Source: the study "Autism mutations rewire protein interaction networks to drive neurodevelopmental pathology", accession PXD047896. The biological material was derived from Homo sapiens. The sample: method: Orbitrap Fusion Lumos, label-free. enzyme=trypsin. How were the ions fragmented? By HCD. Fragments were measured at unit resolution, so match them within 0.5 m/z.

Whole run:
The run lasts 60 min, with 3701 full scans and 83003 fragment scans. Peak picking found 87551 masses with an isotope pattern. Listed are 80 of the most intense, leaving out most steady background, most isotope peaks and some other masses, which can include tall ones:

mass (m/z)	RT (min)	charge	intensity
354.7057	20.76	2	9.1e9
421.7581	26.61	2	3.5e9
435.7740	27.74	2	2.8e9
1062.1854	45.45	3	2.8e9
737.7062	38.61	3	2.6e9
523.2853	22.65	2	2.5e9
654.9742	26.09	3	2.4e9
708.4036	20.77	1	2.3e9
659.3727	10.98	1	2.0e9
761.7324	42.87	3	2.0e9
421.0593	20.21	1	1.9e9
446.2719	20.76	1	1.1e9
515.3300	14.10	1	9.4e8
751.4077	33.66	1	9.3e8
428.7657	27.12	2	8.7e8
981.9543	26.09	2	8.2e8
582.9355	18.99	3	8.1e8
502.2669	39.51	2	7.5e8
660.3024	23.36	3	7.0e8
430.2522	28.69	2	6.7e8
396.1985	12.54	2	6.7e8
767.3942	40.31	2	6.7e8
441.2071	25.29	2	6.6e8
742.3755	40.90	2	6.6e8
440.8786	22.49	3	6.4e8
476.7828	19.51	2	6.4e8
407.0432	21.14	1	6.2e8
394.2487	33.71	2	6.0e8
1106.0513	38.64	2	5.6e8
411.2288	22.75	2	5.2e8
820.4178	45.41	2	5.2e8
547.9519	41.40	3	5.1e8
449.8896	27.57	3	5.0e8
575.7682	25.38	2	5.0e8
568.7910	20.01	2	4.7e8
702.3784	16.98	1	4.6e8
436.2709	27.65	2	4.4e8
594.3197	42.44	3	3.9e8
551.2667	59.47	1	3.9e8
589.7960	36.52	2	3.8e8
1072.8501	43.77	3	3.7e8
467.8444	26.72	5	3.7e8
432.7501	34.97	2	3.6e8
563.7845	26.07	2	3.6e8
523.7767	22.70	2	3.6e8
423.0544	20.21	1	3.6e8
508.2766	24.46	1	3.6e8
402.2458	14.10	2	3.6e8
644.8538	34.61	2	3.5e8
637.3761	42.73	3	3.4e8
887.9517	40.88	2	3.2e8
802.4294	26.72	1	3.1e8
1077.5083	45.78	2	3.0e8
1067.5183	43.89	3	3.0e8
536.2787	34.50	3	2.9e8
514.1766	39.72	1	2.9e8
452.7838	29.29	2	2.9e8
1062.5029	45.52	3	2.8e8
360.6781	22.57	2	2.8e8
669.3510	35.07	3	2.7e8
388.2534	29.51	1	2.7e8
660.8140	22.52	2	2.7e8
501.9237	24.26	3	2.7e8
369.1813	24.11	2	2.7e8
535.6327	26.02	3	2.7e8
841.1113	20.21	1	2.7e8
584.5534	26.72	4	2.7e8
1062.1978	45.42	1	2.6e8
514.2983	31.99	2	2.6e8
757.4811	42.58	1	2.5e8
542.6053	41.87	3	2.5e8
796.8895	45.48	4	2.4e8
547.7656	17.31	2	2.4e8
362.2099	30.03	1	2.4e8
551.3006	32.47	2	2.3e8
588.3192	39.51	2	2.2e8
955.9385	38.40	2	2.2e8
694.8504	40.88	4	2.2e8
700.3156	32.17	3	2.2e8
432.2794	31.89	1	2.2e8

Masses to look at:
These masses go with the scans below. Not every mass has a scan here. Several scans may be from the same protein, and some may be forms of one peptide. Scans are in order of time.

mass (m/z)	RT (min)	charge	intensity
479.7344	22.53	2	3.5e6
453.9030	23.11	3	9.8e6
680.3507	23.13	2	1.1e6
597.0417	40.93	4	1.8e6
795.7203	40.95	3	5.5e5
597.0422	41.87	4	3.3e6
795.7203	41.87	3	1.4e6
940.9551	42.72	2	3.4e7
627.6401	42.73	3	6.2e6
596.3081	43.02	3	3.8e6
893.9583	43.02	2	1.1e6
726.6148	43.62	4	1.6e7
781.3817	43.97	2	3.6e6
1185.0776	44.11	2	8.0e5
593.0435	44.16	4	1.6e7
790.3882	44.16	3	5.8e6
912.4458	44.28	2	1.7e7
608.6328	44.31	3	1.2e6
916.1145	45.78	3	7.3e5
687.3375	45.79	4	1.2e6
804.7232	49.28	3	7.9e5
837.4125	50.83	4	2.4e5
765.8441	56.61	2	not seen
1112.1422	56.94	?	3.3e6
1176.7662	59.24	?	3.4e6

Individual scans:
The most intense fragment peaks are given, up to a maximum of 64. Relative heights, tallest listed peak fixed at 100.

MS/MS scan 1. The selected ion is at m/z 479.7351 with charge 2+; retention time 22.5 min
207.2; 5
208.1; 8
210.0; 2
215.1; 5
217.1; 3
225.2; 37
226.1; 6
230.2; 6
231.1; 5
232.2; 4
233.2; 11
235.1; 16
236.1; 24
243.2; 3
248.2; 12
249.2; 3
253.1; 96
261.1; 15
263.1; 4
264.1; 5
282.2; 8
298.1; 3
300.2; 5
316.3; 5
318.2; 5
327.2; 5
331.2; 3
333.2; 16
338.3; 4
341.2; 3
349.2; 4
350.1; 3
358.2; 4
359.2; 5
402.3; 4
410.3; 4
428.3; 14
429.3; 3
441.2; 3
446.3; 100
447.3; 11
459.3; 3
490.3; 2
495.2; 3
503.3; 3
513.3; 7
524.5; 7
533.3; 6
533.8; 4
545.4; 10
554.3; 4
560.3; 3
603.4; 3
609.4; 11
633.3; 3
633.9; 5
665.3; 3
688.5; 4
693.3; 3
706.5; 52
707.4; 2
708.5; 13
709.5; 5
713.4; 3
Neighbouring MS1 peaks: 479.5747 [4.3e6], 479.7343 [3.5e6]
Potential peptides:
- DHPYPTTK	confident, 99%
Assigned peaks:
a2 225.2
y2-18 230.2
b2-18 235.1
b2-17 236.1
y2 248.2
b2 253.1
y3-18 331.2
y3 349.2
y4-18 428.3
y4 446.3
y4 M+1 447.3
b4 513.3
y5 609.4
b6-18 693.3
y6 706.5
y6 M+1 707.4

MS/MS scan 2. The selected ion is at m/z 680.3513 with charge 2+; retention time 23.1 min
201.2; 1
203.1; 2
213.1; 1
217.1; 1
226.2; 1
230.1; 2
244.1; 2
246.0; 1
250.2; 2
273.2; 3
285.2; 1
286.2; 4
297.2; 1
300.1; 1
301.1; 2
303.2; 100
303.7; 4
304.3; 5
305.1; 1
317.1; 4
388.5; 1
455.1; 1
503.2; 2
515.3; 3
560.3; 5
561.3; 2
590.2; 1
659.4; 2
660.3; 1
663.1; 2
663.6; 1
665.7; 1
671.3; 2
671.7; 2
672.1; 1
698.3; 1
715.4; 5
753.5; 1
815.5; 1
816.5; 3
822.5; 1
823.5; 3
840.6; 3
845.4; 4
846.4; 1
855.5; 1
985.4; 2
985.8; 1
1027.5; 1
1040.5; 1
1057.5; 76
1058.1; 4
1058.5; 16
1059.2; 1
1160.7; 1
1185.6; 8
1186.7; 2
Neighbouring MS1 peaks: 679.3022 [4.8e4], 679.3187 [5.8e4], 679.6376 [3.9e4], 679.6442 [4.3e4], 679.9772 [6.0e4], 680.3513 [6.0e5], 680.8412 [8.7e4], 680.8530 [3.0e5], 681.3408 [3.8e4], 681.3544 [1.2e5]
Potential peptides:
- AMNWSVRPDKR	confident, 99%
Assigned peaks:
b2 203.1
y2-17 286.2
y2 303.2
b3 317.1
b4 503.2
y4 515.3
y7-17 840.6
b7 845.4
b7 M+1 846.4
b9 1057.5
b10 1185.6
b10 M+1 1186.7

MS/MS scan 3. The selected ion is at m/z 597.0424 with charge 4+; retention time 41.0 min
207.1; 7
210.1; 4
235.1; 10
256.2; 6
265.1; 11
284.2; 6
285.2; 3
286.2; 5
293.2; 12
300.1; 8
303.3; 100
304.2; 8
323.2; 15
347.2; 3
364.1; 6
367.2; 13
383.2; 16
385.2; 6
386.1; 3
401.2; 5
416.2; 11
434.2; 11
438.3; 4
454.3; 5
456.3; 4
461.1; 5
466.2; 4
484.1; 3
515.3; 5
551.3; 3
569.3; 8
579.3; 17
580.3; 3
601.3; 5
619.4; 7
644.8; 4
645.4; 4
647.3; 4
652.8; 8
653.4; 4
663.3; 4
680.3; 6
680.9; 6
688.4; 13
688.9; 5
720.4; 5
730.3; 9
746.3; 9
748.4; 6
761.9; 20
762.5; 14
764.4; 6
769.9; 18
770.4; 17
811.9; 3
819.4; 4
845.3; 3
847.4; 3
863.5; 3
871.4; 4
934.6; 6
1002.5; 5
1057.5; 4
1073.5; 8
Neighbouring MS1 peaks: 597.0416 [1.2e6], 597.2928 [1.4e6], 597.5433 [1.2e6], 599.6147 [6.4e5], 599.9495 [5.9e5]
Potential peptides:
- YEAPWTVYAM[Oxidation]NWSVRPDKR	confident, 98%
Assigned peaks:
a2 265.1
b2 293.2
y2 303.3
b3 364.1
b4 461.1
y4 515.3
y9^2+ 579.3
b5 647.3
y10^2+ 652.8
y11^2+ 688.4
b6-18 730.3
b6 748.4
y12^2+ 769.9
b7 847.4

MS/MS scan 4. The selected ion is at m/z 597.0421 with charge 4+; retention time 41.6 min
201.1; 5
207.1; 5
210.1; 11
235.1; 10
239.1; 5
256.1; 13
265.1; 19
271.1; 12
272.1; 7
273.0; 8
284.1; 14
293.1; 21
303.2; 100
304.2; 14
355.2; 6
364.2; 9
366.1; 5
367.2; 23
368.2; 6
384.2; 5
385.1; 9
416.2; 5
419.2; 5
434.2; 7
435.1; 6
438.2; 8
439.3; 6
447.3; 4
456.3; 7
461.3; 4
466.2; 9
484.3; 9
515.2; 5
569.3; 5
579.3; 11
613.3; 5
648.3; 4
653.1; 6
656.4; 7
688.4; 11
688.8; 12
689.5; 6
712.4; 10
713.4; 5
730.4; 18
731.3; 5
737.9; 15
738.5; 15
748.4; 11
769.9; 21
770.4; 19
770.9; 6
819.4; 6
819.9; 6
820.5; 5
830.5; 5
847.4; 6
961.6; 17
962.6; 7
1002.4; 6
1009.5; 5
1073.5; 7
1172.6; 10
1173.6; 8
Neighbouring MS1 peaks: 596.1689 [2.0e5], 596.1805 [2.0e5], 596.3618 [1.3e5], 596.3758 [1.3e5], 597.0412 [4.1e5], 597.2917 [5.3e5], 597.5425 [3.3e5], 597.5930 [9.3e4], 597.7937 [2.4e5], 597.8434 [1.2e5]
Same precursor as scan 3. The peaks in common include scan 3's b6, b7, y2, y4, y9^2+, y10^2+, y11^2+ and y12^2+.
Potential peptides:
- YEAPWTVYAM[Oxidation]NWSVRPDKR	confident, 99%
Assigned peaks:
a2 265.1
b2 293.1
y2 303.2
b3 364.2
b4 461.3
y4 515.2
y9^2+ 579.3
y10^2+ 653.1
y11^2+ 688.8
b6-18 730.4
b6-18 M+1 731.3
b18^3+ 737.9
b6 748.4
y12^2+ 769.9
y6 770.4
b7 847.4

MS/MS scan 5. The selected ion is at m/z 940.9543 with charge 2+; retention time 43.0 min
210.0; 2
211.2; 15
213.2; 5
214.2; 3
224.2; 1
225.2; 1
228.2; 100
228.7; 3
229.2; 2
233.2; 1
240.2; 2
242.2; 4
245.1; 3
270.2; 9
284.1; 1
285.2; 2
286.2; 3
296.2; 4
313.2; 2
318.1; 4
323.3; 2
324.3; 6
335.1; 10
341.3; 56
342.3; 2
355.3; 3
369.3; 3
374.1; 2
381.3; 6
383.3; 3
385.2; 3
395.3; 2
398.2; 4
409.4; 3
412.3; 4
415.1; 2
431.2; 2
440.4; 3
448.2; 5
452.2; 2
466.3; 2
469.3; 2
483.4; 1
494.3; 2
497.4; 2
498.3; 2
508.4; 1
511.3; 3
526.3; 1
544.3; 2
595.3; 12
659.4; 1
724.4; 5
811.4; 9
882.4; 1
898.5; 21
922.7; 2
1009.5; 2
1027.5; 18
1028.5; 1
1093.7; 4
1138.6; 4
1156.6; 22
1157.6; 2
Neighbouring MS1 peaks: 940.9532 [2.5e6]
Potential peptides:
- VQLVGLDEESSEFIC[Carbamidomethyl]R	confident, 99%
Assigned peaks:
b2-17 211.2
b2 228.2
a3 313.2
y2-17 318.1
b3-18 323.3
b3-17 324.3
y2 335.1
b3 341.3
a4 412.3
b4 440.4
y3 448.2
b5 497.4
y4 595.3
y5 724.4
y6 811.4
y7 898.5
y8-18 1009.5
y8 1027.5
y8 M+1 1028.5
y9-18 1138.6
y9 1156.6

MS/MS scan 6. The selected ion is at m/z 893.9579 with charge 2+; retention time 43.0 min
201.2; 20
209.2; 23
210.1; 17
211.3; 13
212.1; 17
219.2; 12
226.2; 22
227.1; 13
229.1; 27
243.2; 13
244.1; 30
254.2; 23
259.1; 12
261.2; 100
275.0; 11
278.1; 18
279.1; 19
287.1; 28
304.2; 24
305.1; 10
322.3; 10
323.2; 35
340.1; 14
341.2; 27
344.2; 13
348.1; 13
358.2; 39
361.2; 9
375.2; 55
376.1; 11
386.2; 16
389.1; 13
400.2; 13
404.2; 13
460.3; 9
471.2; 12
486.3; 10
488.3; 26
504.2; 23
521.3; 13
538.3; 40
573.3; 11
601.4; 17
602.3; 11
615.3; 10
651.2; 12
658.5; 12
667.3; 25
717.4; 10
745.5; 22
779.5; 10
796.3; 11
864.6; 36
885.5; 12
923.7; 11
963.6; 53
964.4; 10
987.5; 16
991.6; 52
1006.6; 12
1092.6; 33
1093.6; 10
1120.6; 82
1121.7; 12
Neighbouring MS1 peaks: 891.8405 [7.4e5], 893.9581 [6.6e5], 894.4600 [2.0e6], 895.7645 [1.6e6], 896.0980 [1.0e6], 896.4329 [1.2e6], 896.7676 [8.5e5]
Potential peptides:
- FRLALGSFVEEYNNK	confident, 99%
Assigned peaks:
y2-18 243.2
y2-17 244.1
y2 261.2
b2-17 287.1
b2 304.2
y3-17 358.2
y3 375.2
y3 M+1 376.1
b3-17 400.2
a4 460.3
b4 488.3
y4-17 521.3
y4 538.3
a5 573.3
b5 601.4
b6 658.5
y5 667.3
b7 745.5
y6 796.3
b9 991.6
b10 1120.6
b10 M+1 1121.7

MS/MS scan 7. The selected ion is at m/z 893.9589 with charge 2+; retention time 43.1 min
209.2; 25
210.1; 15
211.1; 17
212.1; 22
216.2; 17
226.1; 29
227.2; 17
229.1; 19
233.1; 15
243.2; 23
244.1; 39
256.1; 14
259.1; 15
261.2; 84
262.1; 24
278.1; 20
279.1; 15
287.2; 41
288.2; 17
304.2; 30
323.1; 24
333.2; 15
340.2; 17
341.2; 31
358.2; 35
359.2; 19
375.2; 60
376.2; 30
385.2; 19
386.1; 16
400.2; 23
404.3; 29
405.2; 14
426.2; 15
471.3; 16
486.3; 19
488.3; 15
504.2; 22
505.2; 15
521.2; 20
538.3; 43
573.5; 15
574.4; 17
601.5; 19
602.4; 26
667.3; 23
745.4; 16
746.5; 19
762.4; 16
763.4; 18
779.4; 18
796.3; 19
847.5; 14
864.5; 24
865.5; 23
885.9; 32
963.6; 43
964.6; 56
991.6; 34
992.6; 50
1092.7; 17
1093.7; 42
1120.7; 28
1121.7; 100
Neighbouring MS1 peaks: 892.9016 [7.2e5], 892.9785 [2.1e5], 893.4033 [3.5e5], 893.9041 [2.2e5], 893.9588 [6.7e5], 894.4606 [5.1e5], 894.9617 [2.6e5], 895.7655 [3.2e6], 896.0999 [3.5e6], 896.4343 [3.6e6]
The same precursor as scan 6 and at about the same time. Recurring here: that scan's b7, b9, b10, y2, y3, y4, y5 and y6.
Potential peptides:
- FRLALGSFVEEYNNK	confident, 99%
Assigned peaks:
y2-18 243.2
y2-17 244.1
y2 261.2
b2-17 287.2
b2 304.2
y3-17 358.2
y3 375.2
b3-17 400.2
b4-17 471.3
b4 488.3
y4 538.3
a5 573.5
b5 601.5
y5 667.3
b7 745.4
y6 796.3
a8 864.5
b9 991.6
a10 1092.7
b10 1120.7

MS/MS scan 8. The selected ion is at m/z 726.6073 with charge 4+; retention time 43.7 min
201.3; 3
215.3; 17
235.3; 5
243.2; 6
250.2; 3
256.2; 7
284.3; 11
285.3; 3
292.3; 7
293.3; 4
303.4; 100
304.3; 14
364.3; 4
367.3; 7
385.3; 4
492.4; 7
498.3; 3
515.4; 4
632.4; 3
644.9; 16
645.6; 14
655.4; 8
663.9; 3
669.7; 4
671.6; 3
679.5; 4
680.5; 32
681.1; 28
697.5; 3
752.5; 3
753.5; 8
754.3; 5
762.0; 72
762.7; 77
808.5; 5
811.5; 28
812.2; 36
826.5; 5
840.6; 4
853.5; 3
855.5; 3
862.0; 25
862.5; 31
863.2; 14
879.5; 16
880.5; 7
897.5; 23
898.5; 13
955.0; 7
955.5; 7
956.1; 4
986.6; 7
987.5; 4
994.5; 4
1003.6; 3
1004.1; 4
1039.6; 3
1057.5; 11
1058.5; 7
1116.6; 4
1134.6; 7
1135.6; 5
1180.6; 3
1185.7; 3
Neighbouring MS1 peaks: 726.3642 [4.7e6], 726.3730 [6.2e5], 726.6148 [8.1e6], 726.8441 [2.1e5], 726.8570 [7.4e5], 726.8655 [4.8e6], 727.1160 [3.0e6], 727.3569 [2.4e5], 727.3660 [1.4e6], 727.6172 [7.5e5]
Potential peptides:
- EIYKYEAPWTVYAMN[Deamidated]WSVRPDKR	tentative, 50%
- EIYKYEAPWTVYAMNWSVRPDKR via the M+1 peak	doubtful, 5%
Assigned peaks under the best match:
a2 215.3
b2 243.2
y2 303.4
y4 515.4
y10^2+ 645.6
y11^2+ 681.1
b5 697.5
y6-18 752.5
y12^2+ 762.7
y13^2+ 812.2
b6 826.5
y14^2+ 862.5
b7-18 879.5
b7-18 M+1 880.5
b7 897.5
b7 M+1 898.5
y15^2+ 955.5
b8 994.5
y16^2+ 1004.1
y17^2+ 1039.6
b9 1180.6
y19^2+ 1185.7

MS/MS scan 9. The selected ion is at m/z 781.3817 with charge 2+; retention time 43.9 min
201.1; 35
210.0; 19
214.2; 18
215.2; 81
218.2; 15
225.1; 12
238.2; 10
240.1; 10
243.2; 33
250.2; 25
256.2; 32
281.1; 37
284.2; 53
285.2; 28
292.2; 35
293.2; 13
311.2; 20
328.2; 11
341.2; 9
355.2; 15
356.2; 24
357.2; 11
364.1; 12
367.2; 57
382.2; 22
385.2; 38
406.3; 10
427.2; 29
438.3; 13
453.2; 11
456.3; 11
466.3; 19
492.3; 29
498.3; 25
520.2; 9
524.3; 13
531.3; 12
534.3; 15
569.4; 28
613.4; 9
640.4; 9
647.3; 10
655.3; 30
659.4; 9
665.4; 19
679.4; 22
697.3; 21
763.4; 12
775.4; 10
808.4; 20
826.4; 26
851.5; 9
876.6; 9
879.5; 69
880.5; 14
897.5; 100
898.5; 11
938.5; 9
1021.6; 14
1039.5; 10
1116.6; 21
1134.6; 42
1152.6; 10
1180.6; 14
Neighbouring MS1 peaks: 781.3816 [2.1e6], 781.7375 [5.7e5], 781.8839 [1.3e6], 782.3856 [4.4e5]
Potential peptides:
- EIYKYEAPWTVY	confident, 99%
Assigned peaks:
a2 215.2
b2-18 225.1
b2 243.2
y2 281.1
y3 382.2
b3 406.3
b4 534.3
y5-18 647.3
y5 665.4
b5-18 679.4
b5 697.3
b6-18 808.4
b6 826.4
b7-18 879.5
b7 897.5
b7 M+1 898.5
a9 1152.6
b9 1180.6

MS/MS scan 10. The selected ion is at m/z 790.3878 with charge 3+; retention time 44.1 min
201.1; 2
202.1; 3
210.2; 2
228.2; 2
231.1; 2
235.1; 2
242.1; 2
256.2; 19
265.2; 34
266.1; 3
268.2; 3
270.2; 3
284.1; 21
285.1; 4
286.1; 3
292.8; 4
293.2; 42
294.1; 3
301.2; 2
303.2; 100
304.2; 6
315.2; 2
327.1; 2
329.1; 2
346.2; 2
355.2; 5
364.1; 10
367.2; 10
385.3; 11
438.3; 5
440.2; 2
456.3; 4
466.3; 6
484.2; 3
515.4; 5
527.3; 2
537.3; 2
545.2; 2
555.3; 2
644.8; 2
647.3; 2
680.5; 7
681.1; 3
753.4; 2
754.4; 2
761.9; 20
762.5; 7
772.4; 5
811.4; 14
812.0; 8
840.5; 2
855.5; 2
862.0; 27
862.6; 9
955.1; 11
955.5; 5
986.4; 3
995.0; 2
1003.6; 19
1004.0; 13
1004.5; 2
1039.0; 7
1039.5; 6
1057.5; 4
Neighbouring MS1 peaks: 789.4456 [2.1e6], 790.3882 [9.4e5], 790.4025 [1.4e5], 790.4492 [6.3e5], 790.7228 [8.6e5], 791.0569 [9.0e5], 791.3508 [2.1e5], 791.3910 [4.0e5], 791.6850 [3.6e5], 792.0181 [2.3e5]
Against scan 4, this peptide measures about 16.00 Da lighter. The peaks in common include scan 4's b2, b3, y2 and y4. Moved by the same mass, divided by the ion's charge: scan 4's y10^2+ to 644.8, y11^2+ to 680.5, y12^2+ to 761.9.
Potential peptides:
- YEAPWTVYAMNWSVRPDKR	confident, 99%
Assigned peaks:
a2 265.2
b2 293.2
y2 303.2
b3-18 346.2
b3 364.1
y4 515.4
y10^2+ 644.8
b5 647.3
y11^2+ 680.5
y12^2+ 761.9
y13^2+ 811.4
y14^2+ 862.0
y15^2+ 955.1
y16^2+ 1003.6
y17^2+ 1039.0

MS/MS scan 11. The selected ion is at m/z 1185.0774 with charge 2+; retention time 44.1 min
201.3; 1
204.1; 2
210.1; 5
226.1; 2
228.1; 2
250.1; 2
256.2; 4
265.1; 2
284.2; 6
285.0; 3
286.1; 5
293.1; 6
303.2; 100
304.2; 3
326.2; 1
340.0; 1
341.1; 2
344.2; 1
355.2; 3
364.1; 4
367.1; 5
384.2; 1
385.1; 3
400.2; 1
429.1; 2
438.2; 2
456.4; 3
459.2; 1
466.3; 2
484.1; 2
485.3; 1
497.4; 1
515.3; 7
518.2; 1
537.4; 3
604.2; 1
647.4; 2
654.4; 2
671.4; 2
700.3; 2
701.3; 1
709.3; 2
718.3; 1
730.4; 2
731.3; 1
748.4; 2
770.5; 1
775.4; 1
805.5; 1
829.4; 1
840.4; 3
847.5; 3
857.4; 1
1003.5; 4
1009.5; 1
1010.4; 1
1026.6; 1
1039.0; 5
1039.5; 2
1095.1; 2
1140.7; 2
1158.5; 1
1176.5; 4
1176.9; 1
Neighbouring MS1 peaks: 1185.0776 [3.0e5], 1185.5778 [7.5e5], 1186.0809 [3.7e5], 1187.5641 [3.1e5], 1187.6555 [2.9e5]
Same neutral mass as scan 10, at another charge and at about the same time. Recurring here: that scan's b2, b3, b5, y2, y4, y16^2+ and y17^2+.
Potential peptides:
- YEAPWTVYAMNWSVRPDKR	confident, 99%
Assigned peaks:
a2 265.1
b2 293.1
y2 303.2
b3 364.1
y4 515.3
b5 647.4
b6 748.4
y7-17 840.4
b7 847.5
y16^2+ 1003.5
y17^2+ 1039.0
y9-17 1140.7

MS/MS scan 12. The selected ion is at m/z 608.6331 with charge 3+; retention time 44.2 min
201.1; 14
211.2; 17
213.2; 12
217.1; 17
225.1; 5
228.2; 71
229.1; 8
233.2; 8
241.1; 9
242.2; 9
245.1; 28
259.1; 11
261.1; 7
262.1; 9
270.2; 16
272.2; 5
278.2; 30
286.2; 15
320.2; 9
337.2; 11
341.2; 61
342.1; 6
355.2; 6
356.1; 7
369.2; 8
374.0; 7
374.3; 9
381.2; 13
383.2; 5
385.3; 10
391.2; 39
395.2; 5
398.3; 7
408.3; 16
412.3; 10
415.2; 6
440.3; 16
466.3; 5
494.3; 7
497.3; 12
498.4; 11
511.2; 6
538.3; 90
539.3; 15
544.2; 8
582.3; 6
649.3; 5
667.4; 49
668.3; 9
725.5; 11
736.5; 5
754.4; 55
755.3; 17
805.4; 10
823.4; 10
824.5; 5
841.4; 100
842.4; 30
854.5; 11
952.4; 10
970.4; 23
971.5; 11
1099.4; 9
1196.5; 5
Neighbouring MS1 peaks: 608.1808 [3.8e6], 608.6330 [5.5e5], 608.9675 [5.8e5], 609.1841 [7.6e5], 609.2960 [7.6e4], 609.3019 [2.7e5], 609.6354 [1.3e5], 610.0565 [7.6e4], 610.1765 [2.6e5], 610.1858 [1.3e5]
Relative to scan 5, the neutral mass is about 57.02 Da lighter. Shared peaks include scan 5's b2, b3, b4 and b5. Moved by the same mass: that scan's y2 to 278.2, y3 to 391.2, y4 to 538.3, y5 to 667.4, y6 to 754.4.
Potential peptides:
- VQLVGLDEESSEFICR	confident, 99%
Assigned peaks:
b2-17 211.2
b2 228.2
y2-17 261.1
y2 278.2
b3 341.2
y3-17 374.3
y3 391.2
b4 440.3
b5 497.3
y4 538.3
y4 M+1 539.3
y5-18 649.3
y5 667.4
y5 M+1 668.3
b7 725.5
y6-18 736.5
y6 754.4
y6 M+1 755.3
y7-18 823.4
y7-18 M+1 824.5
y7 841.4
y7 M+1 842.4
b8 854.5
y8-18 952.4
y8 970.4
y8 M+1 971.5
y9 1099.4
y10-18 1196.5

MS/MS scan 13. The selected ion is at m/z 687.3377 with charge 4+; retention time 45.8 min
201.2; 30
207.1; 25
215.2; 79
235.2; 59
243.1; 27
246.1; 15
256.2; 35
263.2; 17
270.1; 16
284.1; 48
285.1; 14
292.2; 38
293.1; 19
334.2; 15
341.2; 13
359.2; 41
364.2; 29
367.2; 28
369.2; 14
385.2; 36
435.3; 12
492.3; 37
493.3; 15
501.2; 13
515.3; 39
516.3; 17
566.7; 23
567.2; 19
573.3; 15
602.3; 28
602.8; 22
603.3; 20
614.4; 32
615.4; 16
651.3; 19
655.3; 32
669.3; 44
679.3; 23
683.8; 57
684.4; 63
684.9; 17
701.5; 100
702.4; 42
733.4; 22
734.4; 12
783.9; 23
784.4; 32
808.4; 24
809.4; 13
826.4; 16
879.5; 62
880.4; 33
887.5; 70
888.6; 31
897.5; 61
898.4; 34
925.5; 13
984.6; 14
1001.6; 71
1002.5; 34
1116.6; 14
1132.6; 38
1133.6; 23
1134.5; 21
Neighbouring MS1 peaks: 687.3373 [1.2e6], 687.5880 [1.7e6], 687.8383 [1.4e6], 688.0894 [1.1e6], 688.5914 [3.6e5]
Against scan 9, the neutral mass is about 1184.57 Da heavier. The peaks in common include that scan's b2, b6 and b7.
Potential peptides:
- EIYKYEAPWTVYAMNWSVRPDK	confident, 99%
Assigned peaks:
a2 215.2
b2 243.1
y3 359.2
y4 515.3
y10^2+ 602.3
y5 614.4
y5 M+1 615.4
b5-18 679.3
y11^2+ 683.8
y6 701.5
y6 M+1 702.4
y12^2+ 733.4
y13^2+ 783.9
b6 826.4
b7-18 879.5
b7-18 M+1 880.4
y7 887.5
y7 M+1 888.6
b7 897.5
b7 M+1 898.4
y15^2+ 925.5
y8-17 984.6
y8 1001.6
y8 M+1 1002.5
b18^2+ 1116.6
y9 1132.6
y9 M+1 1133.6

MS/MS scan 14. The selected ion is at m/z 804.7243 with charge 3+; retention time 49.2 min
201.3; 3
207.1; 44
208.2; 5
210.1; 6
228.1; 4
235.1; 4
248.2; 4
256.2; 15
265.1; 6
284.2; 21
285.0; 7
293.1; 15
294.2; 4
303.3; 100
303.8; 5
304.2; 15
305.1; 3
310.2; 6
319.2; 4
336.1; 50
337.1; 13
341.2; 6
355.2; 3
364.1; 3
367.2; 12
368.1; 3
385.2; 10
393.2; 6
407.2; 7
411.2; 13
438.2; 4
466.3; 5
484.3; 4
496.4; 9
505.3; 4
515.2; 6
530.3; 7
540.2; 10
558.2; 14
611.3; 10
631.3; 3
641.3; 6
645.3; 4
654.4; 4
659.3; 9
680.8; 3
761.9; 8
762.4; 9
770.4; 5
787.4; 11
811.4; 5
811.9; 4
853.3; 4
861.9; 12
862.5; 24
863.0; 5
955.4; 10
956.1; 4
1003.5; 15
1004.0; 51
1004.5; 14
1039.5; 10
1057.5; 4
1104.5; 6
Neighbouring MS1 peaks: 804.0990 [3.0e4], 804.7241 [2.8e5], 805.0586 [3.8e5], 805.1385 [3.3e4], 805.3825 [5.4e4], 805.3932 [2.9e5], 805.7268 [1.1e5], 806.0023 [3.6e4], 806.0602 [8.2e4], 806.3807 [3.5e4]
Against scan 10, this peptide measures about 43.01 Da heavier. Recurring here: that scan's y2, y4, y12^2+, y13^2+, y14^2+, y15^2+, y16^2+ and y17^2+. Shifted by that mass: that scan's b2 to 336.1, b3 to 407.2.
Potential peptides:
- [Carbamyl]-YEAPWTVYAMNWSVRPDKR	fairly confident, 85%
Assigned peaks:
b1 207.1
y2 303.3
b2 336.1
b3 407.2
y4 515.2
y5-17 654.4
y12^2+ 761.9
y6 770.4
y13^2+ 811.4
y14^2+ 861.9
y15^2+ 955.4
y16^2+ 1003.5
y17^2+ 1039.5

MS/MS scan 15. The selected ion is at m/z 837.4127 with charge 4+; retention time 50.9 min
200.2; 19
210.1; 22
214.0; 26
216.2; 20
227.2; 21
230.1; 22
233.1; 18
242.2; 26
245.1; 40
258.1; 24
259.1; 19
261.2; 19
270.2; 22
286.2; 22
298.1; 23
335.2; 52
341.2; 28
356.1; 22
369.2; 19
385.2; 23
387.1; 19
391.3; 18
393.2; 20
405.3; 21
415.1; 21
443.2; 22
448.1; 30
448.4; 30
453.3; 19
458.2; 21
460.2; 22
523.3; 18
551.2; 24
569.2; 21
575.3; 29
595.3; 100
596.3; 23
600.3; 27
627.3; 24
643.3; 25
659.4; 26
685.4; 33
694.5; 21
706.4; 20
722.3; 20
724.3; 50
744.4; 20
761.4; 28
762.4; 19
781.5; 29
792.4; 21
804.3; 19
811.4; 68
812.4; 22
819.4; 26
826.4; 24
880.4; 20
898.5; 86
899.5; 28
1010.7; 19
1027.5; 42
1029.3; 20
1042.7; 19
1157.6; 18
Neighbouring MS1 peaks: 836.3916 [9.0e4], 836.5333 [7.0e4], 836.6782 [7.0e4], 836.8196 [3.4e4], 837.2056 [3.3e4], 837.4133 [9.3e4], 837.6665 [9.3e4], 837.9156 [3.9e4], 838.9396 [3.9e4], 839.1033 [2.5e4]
Potential peptides:
- LALGSFVEEYNNKVQLVGLDEESSEFIC[Carbamidomethyl]R via the M+1 peak	leaning, 75%
- LALGSFVEEYN[Deamidated]NKVQLVGLDEESSEFIC[Carbamidomethyl]R	doubtful, 5%
- LALGSFVEEYNN[Deamidated]KVQLVGLDEESSEFIC[Carbamidomethyl]R	doubtful, 5%
Assigned peaks under the best match:
a3 270.2
b3 or y4^2+ 298.1
y2 335.2
y3 448.4
y4 595.3
y4 M+1 596.3
y5-18 706.4
y5 724.3
y6 811.4
y6 M+1 812.4
y7-18 880.4
y7 898.5
y7 M+1 899.5
y8 1027.5

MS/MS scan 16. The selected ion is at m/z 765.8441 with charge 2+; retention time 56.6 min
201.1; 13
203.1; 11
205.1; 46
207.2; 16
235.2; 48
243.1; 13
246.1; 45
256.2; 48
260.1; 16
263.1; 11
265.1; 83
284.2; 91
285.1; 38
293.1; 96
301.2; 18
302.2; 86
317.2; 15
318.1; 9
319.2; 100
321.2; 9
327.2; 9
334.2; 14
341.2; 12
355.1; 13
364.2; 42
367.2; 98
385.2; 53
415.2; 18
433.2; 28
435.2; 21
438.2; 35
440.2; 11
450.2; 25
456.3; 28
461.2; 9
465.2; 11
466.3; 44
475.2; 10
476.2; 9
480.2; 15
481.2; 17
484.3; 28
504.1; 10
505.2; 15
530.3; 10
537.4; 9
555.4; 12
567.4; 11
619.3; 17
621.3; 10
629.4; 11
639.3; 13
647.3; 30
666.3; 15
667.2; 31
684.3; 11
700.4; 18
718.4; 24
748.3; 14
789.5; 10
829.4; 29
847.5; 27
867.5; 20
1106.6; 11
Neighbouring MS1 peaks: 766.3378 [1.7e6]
Compared with scan 11, the neutral mass is about 838.47 Da lighter. The peaks in common include that scan's b2, b3, b5, b6 and b7.
Potential peptides:
- YEAPWTVYAMNW	confident, 99%
Assigned peaks:
y1 205.1
a2 265.1
b2 293.1
y2-18 301.2
y2 319.2
b3 364.2
a4 or y3-17 433.2
y3 450.2
b4 461.2
a5 619.3
b5-18 629.4
b5 647.3
y5-18 666.3
y5-17 667.2
y5 684.3
b6 748.3
b7-18 829.4
b7 847.5

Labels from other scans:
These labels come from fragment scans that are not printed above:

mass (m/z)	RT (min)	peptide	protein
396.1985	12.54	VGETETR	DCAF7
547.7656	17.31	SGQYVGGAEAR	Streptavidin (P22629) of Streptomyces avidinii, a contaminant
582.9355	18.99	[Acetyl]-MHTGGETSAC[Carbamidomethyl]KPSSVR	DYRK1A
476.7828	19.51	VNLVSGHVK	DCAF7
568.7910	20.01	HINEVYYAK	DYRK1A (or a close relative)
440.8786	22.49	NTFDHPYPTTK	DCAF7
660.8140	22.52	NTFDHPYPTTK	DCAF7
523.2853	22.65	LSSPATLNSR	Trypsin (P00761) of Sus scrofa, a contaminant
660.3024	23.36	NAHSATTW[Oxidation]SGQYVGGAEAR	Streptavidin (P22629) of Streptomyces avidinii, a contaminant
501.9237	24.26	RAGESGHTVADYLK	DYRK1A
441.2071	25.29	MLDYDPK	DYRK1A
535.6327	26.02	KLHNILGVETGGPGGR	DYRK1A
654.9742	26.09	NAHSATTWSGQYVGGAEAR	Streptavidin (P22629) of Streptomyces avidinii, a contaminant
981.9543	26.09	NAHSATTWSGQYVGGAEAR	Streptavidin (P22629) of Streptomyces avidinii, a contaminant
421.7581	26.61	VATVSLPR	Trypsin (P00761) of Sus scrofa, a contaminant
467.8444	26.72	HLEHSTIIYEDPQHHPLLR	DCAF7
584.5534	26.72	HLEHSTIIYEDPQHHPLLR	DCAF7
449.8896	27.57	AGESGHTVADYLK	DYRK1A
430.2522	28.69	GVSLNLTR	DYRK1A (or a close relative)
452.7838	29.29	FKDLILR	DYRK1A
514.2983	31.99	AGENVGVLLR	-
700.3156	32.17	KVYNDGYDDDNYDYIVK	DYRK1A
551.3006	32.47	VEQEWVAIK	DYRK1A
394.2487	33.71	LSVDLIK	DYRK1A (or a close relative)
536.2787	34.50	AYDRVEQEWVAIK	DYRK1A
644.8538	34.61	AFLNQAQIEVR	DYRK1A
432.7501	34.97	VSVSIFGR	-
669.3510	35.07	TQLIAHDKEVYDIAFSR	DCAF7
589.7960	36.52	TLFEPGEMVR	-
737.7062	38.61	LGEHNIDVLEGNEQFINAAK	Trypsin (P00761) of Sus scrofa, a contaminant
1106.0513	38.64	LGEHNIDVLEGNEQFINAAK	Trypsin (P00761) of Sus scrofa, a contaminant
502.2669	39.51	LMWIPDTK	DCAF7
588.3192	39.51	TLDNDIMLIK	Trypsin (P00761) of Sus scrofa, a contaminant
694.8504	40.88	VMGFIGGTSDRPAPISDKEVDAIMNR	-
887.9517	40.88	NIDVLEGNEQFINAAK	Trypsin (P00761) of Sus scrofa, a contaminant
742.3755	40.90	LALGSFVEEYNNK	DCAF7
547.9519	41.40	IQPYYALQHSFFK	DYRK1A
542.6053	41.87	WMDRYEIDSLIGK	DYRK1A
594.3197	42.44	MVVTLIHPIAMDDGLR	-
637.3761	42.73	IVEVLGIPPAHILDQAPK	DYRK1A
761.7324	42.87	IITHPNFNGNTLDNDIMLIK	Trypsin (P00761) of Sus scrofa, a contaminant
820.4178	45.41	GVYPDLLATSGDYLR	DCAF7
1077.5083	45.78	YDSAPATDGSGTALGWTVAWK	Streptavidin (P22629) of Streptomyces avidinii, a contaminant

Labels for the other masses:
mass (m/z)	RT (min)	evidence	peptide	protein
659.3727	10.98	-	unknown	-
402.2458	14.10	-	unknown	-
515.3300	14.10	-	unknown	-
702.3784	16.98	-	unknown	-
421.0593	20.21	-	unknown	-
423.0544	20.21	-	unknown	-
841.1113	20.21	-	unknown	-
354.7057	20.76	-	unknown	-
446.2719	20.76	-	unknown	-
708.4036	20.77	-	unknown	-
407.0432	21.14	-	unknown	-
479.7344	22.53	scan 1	DHPYPTTK	DCAF7
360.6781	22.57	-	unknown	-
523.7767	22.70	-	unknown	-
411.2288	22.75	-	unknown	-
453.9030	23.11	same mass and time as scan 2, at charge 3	AMNWSVRPDKR	DCAF7
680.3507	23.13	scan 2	AMNWSVRPDKR	DCAF7
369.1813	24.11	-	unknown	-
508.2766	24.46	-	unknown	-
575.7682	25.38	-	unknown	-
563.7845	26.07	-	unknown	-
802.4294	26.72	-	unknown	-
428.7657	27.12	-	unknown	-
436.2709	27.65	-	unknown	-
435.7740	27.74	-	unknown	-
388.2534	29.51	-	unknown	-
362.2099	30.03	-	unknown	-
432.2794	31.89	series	probably a PEG-type polymer or detergent, in a series 44.026 Da apart in neutral mass	-
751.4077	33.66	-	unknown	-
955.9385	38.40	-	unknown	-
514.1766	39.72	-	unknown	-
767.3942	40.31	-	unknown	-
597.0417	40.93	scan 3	YEAPWTVYAM[Oxidation]NWSVRPDKR	DCAF7
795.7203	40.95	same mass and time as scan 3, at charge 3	YEAPWTVYAM[Oxidation]NWSVRPDKR	DCAF7
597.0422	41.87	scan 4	YEAPWTVYAM[Oxidation]NWSVRPDKR	DCAF7
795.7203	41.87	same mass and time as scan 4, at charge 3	YEAPWTVYAM[Oxidation]NWSVRPDKR	DCAF7
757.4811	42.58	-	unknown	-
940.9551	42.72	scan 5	VQLVGLDEESSEFIC[Carbamidomethyl]R	DCAF7
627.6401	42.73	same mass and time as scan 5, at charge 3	VQLVGLDEESSEFIC[Carbamidomethyl]R	DCAF7
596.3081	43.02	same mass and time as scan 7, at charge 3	FRLALGSFVEEYNNK	DCAF7
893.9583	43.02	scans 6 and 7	FRLALGSFVEEYNNK	DCAF7
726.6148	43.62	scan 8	EIYKYEAPWTVYAMN[Deamidated]WSVRPDKR (uncertain)	DCAF7, if the peptide is right
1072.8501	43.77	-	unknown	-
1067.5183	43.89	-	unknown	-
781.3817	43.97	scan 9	EIYKYEAPWTVY	DCAF7
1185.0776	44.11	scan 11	YEAPWTVYAMNWSVRPDKR	DCAF7
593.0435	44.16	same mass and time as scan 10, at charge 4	YEAPWTVYAMNWSVRPDKR	DCAF7
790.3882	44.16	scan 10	YEAPWTVYAMNWSVRPDKR	DCAF7
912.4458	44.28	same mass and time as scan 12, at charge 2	VQLVGLDEESSEFICR	DCAF7
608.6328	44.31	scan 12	VQLVGLDEESSEFICR	DCAF7
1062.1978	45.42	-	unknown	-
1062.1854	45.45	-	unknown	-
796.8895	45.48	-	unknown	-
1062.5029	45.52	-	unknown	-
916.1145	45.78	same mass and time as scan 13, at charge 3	EIYKYEAPWTVYAMNWSVRPDK	DCAF7
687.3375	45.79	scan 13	EIYKYEAPWTVYAMNWSVRPDK	DCAF7
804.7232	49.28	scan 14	[Carbamyl]-YEAPWTVYAMNWSVRPDKR	DCAF7
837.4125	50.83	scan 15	LALGSFVEEYNNKVQLVGLDEESSEFIC[Carbamidomethyl]R via the M+1 peak (uncertain)	DCAF7
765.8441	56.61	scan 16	YEAPWTVYAMNW	DCAF7
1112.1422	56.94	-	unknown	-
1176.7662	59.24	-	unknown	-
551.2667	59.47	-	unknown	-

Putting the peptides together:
- Scans 1, 2, 3, 4, 5, 6, 7, 9, 10, 11, 12, 13, 14, 15 and 16: 9 peptides of DDB1- and CUL4-associated factor 7 (DCAF7, P61962). These scans cover residues 9-62 and 66-73 of its 342 residues. Scan 8 may belong here too.